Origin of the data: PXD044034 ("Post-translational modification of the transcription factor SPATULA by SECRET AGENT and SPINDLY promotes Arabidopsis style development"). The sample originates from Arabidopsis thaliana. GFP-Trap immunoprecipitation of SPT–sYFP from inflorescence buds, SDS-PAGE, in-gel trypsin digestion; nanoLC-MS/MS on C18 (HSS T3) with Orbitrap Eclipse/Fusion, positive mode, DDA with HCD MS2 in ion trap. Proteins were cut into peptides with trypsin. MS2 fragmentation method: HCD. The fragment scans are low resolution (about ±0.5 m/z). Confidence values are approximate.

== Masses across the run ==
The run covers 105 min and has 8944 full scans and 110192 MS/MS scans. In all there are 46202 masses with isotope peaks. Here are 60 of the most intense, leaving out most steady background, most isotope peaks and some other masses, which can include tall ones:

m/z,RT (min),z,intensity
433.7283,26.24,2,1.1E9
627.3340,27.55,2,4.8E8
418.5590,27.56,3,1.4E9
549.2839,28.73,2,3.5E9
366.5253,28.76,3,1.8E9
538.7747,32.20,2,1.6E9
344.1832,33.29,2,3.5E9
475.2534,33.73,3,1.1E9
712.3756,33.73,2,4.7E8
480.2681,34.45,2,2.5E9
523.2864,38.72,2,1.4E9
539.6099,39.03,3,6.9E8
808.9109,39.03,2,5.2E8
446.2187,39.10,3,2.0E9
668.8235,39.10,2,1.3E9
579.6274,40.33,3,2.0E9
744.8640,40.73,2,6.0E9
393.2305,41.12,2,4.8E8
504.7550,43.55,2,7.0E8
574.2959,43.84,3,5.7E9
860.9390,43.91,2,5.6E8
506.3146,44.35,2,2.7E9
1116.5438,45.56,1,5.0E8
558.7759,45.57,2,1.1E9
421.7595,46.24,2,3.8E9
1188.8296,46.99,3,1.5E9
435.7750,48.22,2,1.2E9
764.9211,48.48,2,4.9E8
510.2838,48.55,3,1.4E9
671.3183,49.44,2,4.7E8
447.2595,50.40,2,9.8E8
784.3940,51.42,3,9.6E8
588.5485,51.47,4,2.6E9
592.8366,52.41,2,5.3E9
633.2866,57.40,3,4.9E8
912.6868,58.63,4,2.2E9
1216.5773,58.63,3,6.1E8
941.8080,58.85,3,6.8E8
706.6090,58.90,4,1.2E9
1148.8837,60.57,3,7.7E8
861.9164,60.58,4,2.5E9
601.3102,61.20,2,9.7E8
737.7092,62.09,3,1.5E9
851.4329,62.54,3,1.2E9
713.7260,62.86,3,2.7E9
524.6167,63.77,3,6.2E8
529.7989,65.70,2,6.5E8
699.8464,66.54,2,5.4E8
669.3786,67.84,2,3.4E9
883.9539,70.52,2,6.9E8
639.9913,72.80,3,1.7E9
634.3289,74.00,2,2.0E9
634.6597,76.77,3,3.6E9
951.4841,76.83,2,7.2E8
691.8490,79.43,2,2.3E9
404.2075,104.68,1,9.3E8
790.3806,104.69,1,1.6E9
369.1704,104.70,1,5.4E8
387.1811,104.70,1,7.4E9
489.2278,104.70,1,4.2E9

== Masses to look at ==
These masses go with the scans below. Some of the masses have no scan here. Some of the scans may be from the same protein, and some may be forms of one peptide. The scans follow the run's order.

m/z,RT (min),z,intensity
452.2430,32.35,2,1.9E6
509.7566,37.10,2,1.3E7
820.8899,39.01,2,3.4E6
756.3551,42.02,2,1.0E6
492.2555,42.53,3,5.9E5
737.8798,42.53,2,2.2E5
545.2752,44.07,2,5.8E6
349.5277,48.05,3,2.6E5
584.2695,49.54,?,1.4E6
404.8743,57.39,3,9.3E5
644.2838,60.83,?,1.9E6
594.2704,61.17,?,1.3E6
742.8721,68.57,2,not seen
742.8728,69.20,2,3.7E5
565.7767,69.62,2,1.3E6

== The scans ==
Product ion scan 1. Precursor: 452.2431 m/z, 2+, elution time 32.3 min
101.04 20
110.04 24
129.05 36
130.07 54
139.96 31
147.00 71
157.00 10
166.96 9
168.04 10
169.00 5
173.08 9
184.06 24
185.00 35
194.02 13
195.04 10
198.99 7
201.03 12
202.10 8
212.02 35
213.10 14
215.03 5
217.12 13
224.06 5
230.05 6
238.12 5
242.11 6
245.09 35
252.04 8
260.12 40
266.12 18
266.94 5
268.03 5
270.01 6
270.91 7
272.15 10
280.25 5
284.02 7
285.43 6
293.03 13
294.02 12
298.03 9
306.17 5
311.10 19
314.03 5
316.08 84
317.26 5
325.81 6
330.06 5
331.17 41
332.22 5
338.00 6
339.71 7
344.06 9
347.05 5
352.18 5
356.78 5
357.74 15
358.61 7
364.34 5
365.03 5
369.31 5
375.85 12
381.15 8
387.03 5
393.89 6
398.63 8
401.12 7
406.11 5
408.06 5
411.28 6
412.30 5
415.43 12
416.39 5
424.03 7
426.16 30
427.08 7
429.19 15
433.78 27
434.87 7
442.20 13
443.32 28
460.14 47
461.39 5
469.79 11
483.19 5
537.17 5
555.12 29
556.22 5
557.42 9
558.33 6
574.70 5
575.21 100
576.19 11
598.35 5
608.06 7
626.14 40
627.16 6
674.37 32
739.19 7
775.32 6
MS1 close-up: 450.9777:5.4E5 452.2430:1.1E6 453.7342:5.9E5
Annotated peaks: 101.04 a1, 129.05 y1-H2O, 147.00 y1, 212.02 b2-H2O, 230.05 b2, 242.11 y2-H2O, 260.12 y2, 311.10 b3-H2O, 331.17 y3, 426.16 b4-H2O, 442.20 y4-H2O, 443.32 parent-H2O^2, 460.14 y4, 555.12 b5-H2O, 575.21 y5, 576.19 y5 13C, 674.37 y6, 739.19 b7-H2O, 775.32 y7
Assignment: QTVDEALK (very high)
Source protein: Maltose/maltodextrin-binding periplasmic protein (malE, P0AEX9, Escherichia coli)

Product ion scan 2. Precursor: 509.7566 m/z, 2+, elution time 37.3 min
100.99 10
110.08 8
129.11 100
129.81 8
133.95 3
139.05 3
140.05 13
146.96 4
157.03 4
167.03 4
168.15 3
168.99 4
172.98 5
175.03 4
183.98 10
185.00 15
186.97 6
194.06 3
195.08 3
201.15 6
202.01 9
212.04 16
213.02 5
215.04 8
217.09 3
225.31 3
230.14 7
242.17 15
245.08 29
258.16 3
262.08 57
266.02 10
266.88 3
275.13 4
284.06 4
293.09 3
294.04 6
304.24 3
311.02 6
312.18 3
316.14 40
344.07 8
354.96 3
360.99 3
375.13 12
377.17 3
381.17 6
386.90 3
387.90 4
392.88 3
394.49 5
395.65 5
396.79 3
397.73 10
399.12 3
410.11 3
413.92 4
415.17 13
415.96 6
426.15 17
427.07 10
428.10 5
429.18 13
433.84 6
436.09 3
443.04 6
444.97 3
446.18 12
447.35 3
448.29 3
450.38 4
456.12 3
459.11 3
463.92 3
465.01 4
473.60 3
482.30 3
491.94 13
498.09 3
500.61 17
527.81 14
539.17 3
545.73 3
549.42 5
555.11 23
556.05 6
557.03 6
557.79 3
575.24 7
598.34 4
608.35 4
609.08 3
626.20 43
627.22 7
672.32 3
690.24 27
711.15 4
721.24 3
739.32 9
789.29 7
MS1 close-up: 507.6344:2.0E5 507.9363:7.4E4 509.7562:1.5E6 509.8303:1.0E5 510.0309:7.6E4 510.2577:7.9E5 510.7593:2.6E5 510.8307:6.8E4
Relative to scan 1, the neutral mass is about 115.03 Da heavier. The peaks in common include scan 1's b2. Shifted by that mass: scan 1's y1 to 262.08 (y2 here), y2 to 375.13 (y3 here), y3 to 446.18 (y4 here), y4 to 575.24 (y5 here), y5 to 690.24 (y6 here).
Annotated peaks: 100.99 a1, 133.95 y1, 202.01 a2, 212.04 b2-H2O, 230.14 b2, 245.08 y2-NH3, 262.08 y2, 311.02 b3-H2O, 375.13 y3, 426.15 b4-H2O, 429.18 y4-NH3, 446.18 y4, 447.35 y4 13C, 500.61 parent-H2O^2, 555.11 b5-H2O, 575.24 y5, 626.20 b6-H2O, 690.24 y6, 739.32 b7-H2O, 789.29 y7
Assignment: QTVDEALKD (very high)
Source protein: Maltose/maltodextrin-binding periplasmic protein (malE, P0AEX9, Escherichia coli)

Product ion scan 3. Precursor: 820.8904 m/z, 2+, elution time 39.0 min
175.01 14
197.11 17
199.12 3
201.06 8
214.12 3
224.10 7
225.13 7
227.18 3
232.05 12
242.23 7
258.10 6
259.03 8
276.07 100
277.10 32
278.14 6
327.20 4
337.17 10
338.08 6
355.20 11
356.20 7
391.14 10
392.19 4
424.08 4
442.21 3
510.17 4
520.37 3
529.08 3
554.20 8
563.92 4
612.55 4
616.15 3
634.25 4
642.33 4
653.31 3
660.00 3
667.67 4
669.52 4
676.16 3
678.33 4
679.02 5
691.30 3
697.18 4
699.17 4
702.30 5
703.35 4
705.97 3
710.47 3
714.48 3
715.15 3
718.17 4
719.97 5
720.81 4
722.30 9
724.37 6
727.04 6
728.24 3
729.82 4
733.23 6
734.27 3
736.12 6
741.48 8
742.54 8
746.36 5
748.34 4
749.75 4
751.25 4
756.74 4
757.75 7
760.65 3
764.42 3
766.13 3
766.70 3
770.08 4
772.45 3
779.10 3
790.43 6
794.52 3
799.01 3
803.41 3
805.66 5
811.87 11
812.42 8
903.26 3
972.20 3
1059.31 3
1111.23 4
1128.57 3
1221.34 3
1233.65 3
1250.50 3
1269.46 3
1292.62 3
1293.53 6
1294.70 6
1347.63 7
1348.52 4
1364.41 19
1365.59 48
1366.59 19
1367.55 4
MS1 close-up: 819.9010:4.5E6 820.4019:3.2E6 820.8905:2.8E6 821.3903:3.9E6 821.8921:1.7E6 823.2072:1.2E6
Annotated peaks: -
Assignment: no confident match

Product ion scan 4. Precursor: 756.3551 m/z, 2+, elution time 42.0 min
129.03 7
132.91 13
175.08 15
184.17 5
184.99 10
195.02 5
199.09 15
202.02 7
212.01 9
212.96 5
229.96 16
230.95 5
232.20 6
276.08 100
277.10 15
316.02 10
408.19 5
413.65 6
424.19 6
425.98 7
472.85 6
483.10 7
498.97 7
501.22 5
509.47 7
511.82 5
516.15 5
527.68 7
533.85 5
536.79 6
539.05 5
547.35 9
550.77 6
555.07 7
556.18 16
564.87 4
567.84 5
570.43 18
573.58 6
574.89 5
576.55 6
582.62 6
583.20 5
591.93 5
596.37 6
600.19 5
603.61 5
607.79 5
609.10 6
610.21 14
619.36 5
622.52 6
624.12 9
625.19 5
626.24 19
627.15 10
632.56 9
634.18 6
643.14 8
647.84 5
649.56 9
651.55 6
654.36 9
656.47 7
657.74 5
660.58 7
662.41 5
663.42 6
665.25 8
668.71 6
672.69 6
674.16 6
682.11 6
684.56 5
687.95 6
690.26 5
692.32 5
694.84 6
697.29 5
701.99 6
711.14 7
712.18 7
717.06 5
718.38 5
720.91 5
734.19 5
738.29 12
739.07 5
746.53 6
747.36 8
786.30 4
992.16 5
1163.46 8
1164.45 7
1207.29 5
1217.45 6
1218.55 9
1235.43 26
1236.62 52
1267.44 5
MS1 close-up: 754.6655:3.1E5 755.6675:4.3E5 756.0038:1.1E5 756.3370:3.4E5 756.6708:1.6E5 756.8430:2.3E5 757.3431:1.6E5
Annotated peaks: 129.03 y1-H2O, 276.08 y2 or b2, 501.22 y4-H2O, 547.35 y9^2, 1218.55 b11-NH3 or y11-NH3, 1235.43 y11 or b11
Assignment: KFAASQETEENEK with an M+1 precursor (low); alternatively GNGGRGSGRGGGHGDGR with an M+1 precursor (very low)
Source protein: Membrane trafficking VPS53 family protein (HIT1, A0A1P8ATX5), if the peptide is right

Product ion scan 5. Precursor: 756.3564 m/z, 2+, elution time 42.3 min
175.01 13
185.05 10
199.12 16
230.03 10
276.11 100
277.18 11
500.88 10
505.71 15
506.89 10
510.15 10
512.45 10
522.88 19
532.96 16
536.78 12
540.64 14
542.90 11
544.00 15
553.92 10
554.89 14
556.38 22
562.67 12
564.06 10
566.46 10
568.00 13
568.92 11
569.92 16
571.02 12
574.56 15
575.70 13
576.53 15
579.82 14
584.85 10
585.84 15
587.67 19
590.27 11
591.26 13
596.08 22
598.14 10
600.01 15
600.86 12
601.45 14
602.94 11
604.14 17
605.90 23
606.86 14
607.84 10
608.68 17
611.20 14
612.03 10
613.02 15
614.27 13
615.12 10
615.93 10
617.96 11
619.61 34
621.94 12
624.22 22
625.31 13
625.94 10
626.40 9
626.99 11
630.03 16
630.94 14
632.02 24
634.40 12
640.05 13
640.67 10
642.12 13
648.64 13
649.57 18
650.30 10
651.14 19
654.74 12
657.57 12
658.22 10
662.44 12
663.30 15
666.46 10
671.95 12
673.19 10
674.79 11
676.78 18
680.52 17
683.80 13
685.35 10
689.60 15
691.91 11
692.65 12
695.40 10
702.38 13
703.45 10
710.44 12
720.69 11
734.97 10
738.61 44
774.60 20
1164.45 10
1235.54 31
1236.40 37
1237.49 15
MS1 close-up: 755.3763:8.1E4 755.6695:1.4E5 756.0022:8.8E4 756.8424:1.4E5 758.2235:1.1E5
Annotated peaks: -
Assignment: no reliable match

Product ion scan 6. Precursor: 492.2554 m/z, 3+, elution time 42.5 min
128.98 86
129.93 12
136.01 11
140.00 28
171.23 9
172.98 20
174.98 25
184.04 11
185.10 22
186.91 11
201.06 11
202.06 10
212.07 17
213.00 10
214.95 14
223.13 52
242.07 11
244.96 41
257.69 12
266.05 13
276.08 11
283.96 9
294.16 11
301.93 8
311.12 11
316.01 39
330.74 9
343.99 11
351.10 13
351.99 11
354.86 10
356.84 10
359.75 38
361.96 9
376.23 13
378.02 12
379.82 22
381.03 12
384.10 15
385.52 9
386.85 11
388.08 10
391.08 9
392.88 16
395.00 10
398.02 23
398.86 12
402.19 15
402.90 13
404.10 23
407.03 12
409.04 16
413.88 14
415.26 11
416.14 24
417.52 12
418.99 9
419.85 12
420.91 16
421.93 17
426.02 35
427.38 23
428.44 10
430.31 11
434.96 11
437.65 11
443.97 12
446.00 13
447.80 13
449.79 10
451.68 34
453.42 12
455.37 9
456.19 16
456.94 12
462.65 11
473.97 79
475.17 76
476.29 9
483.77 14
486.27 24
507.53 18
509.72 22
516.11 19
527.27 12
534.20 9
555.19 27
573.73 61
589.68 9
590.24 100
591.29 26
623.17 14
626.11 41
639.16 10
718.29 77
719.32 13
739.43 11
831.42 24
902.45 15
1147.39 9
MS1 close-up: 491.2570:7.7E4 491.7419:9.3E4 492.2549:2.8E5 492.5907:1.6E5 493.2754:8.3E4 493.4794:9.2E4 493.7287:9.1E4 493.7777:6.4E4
Compared with scan 2, this peptide measures about 456.25 Da heavier. Shifted by that mass: scan 2's y1 to 590.24 (y5 here), y2 to 718.29 (y6 here), y3 to 831.42 (y7 here), y4 to 902.45 (y8 here).
Annotated peaks: 174.98 y1, 212.07 b2-H2O, 276.08 y2, 311.12 b3-H2O, 359.75 y6^2, 404.10 y3, 426.02 b4-H2O, 451.68 y8^2, 475.17 y4, 476.29 y4 13C, 516.11 y9^2, 555.19 b5-H2O, 573.73 y10^2, 590.24 y5, 591.29 y5 13C, 623.17 y11^2, 718.29 y6, 719.32 y6 13C, 831.42 y7, 902.45 y8
Assignment: QTVDEALKDAQTR (very high)
Source protein: Maltose/maltodextrin-binding periplasmic protein (malE, P0AEX9, Escherichia coli)

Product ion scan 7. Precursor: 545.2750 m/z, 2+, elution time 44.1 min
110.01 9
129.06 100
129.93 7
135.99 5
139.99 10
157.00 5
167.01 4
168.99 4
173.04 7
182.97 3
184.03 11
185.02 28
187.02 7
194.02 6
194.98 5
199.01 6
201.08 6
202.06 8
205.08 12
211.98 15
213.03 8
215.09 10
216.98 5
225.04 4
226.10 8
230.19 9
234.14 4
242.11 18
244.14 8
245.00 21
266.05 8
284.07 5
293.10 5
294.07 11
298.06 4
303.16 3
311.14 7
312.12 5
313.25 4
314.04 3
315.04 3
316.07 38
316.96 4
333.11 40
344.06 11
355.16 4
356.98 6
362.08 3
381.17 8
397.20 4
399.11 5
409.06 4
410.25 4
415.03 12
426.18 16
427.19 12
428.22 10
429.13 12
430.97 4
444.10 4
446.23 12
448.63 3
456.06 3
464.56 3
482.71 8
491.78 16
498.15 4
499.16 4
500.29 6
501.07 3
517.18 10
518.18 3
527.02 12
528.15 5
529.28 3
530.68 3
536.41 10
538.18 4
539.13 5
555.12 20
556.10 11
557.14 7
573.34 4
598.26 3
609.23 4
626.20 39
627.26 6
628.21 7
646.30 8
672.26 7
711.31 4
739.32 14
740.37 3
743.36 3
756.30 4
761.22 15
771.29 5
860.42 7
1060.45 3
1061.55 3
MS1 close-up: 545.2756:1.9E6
Against scan 2, the neutral mass is about 71.04 Da heavier. The peaks in common include scan 2's b2. Moved by the same mass: scan 2's y1 to 205.08 (y2 here), y2 to 333.11 (y3 here), y3 to 446.23 (y4 here), y4 to 517.18 (y5 here), y5 to 646.30 (y6 here).
Annotated peaks: 187.02 y2-H2O, 202.06 a2, 205.08 y2, 211.98 b2-H2O, 230.19 b2, 311.14 b3-H2O, 316.07 y3-NH3, 333.11 y3, 426.18 b4-H2O, 429.13 y4-NH3, 444.10 b4, 446.23 y4, 499.16 y5-H2O, 517.18 y5, 518.18 y5 13C, 536.41 parent-H2O^2, 555.12 b5-H2O, 573.34 b5, 626.20 b6-H2O, 628.21 y6-H2O, 646.30 y6, 739.32 b7-H2O, 743.36 y7-H2O, 761.22 y7, 860.42 y8
Assignment: QTVDEALKDA (very high)
Source protein: Maltose/maltodextrin-binding periplasmic protein (malE, P0AEX9, Escherichia coli)

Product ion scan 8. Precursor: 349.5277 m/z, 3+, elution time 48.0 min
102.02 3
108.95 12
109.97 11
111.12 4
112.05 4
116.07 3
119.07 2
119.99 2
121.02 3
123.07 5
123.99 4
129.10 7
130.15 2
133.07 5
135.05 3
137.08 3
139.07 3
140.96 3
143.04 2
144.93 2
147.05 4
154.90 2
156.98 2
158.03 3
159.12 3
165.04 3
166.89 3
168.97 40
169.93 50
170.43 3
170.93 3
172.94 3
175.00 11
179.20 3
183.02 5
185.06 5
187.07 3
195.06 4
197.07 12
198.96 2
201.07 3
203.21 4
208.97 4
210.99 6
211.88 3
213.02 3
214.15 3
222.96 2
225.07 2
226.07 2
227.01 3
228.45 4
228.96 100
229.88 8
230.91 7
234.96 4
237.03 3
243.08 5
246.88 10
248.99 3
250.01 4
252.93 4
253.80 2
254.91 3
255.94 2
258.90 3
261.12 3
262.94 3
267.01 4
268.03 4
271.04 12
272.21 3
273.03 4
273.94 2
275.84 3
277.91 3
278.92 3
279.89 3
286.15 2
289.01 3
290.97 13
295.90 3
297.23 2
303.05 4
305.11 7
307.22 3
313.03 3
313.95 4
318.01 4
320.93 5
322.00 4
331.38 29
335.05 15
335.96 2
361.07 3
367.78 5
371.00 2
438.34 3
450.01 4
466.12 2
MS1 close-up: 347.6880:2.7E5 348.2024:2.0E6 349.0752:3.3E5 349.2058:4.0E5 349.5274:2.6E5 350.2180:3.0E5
Annotated peaks: 175.00 y1, 228.96 b5^2, 331.38 y6^2
Assignment: ALEAAEASKR with an M+1 precursor (low)
Source protein: Inner centromere protein, ARK-binding region protein (WYR, Q9FM57), if the peptide is right

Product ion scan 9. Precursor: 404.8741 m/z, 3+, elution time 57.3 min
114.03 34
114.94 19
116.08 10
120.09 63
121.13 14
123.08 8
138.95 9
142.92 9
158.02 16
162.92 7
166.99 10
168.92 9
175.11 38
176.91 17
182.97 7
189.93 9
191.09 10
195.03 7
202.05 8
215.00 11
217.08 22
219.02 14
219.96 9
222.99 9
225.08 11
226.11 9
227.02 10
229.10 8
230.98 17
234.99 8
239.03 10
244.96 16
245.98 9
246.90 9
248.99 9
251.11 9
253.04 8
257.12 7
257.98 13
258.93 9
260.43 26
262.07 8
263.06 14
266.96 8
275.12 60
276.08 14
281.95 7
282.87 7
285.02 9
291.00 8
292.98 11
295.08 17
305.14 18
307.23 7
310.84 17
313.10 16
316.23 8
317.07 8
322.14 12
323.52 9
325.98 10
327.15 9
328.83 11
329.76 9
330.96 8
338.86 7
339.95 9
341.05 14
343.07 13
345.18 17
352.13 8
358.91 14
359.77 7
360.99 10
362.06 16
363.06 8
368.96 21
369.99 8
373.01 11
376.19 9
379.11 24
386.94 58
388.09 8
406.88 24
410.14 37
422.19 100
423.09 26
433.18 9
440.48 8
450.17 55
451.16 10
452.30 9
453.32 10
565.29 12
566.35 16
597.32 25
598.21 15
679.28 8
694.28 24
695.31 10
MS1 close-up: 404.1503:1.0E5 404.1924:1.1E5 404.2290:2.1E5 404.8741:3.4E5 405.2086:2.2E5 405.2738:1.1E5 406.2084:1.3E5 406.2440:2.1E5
Annotated peaks: -
Assignment: unidentified

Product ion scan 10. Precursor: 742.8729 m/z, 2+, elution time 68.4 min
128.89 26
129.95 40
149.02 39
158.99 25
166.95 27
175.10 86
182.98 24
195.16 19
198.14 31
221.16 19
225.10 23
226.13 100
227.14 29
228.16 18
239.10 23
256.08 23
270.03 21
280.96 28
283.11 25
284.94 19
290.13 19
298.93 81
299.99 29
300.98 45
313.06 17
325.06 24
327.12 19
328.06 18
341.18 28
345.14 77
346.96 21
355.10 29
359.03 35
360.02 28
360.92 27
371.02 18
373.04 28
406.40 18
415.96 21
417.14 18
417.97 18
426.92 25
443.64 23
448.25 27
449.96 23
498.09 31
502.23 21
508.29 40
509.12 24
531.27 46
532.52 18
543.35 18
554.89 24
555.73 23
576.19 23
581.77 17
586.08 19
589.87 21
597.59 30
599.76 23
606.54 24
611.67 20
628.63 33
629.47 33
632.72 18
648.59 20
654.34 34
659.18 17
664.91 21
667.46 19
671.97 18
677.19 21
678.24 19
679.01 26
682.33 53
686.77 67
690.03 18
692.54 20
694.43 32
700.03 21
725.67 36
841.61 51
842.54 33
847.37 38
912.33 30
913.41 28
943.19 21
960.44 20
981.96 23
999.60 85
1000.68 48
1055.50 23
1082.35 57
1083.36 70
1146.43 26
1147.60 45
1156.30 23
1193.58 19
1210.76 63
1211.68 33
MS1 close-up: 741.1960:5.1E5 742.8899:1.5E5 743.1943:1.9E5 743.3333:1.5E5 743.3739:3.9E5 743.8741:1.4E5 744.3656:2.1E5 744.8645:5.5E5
Annotated peaks: 158.99 immonium W, 175.10 y1, 256.08 y2-H2O, 327.12 y3-H2O, 345.14 y3, 508.29 y4, 694.43 y5, 841.61 y6, 842.54 y6 13C, 912.33 y7, 960.44 b8-NH3, 999.60 y8, 1000.68 y8 13C, 1146.43 y9, 1193.58 b10-H2O
Assignment: IPQM[Oxidation]SAFWYAVR (high); alternatively IP[Oxidation]QMSAFWYAVR (very low)
Source protein: Maltose/maltodextrin-binding periplasmic protein (malE, P0AEX9, Escherichia coli)

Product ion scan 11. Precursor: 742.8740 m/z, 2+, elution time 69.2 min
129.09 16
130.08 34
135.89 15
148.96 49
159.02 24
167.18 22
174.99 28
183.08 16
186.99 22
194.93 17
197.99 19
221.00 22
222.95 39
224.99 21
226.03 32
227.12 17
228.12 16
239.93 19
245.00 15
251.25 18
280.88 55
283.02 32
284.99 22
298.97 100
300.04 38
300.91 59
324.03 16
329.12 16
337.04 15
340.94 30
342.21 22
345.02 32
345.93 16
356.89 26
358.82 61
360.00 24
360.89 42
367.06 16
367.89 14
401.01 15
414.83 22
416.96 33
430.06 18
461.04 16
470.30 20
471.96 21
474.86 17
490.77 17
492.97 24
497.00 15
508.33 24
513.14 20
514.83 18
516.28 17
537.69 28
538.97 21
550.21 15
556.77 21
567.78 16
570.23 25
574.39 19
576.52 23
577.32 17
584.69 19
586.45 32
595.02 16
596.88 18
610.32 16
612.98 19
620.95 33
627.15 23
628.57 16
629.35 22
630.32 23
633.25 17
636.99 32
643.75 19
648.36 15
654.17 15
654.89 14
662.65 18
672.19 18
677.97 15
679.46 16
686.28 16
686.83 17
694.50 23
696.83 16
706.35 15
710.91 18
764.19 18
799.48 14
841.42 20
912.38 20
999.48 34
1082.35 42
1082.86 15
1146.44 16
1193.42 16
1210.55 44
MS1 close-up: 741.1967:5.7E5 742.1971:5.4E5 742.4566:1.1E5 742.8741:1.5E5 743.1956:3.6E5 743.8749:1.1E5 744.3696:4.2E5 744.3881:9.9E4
Same precursor as scan 10. Recurring here: that scan's y1, y3, y4, y5, y6, y7, y8 and y9.
Annotated peaks: 135.89 immonium Y, 159.02 immonium W, 174.99 y1, 183.08 a2, 345.02 y3, 508.33 y4, 627.15 b6-NH3, 686.28 y11^2, 694.50 y5, 841.42 y6, 912.38 y7, 999.48 y8, 1146.44 y9, 1193.42 b10-H2O
Assignment: IPQM[Oxidation]SAFWYAVR (high)
Source protein: Maltose/maltodextrin-binding periplasmic protein (malE, P0AEX9, Escherichia coli)

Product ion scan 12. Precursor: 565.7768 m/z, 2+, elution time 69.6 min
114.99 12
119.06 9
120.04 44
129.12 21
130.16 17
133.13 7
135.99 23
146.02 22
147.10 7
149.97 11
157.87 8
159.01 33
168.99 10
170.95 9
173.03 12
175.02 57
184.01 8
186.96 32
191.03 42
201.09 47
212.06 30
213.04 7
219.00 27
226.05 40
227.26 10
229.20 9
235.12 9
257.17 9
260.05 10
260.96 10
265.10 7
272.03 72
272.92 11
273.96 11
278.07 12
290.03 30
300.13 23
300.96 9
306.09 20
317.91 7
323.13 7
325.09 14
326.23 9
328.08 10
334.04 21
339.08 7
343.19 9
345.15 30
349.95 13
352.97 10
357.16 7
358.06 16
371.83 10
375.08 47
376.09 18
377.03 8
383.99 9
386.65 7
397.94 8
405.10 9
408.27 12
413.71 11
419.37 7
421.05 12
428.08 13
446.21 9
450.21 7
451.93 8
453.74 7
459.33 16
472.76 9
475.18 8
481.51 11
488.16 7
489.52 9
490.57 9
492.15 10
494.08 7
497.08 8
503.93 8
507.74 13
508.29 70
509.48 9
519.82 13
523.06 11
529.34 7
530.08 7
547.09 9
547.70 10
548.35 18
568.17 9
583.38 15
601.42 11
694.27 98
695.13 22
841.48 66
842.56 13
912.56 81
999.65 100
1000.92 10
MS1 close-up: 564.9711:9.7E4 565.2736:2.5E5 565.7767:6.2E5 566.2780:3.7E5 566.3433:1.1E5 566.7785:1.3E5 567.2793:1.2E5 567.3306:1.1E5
Relative to scan 10, the neutral mass is about 354.19 Da lighter. The peaks in common include that scan's y1, y3, y4, y5, y6 and y7.
Annotated peaks: 120.04 immonium F, 135.99 immonium Y, 159.01 immonium W, 175.02 y1, 191.03 a2, 201.09 b2-H2O, 219.00 b2, 272.03 b3-H2O, 290.03 b3, 345.15 y3, 508.29 y4, 509.48 y4 13C, 694.27 y5, 695.13 y5 13C, 841.48 y6, 842.56 y6 13C, 912.56 y7
Assignment: MSAFWYAVR (very high)
Source protein: Maltose/maltodextrin-binding periplasmic protein (malE, P0AEX9, Escherichia coli)

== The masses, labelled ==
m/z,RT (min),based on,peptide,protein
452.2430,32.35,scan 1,QTVDEALK,malE
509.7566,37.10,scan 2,QTVDEALKD,malE
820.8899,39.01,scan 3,not assigned,-
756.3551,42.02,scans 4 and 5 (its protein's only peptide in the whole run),KFAASQETEENEK with an M+1 precursor (uncertain),"HIT1, if the peptide is right (rests on one peptide)"
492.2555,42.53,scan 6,QTVDEALKDAQTR,malE
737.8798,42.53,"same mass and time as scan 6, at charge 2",QTVDEALKDAQTR,malE
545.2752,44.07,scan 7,QTVDEALKDA,malE
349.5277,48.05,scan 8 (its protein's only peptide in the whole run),ALEAAEASKR with an M+1 precursor (only a guess),"WYR, if the peptide is right (rests on one peptide)"
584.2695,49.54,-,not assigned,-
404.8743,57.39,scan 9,not assigned,-
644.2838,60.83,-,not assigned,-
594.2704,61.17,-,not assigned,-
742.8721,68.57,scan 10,IPQM[Oxidation]SAFWYAVR (site uncertain),malE
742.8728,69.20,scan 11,IPQM[Oxidation]SAFWYAVR,malE
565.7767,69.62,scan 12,MSAFWYAVR,malE

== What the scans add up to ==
- Scans 1, 2, 6, 7, 10, 11 and 12: 6 peptides of Maltose/maltodextrin-binding periplasmic protein (malE, P0AEX9, Escherichia coli). These scans cover residues 359-370 and 381-393 of its 396 residues.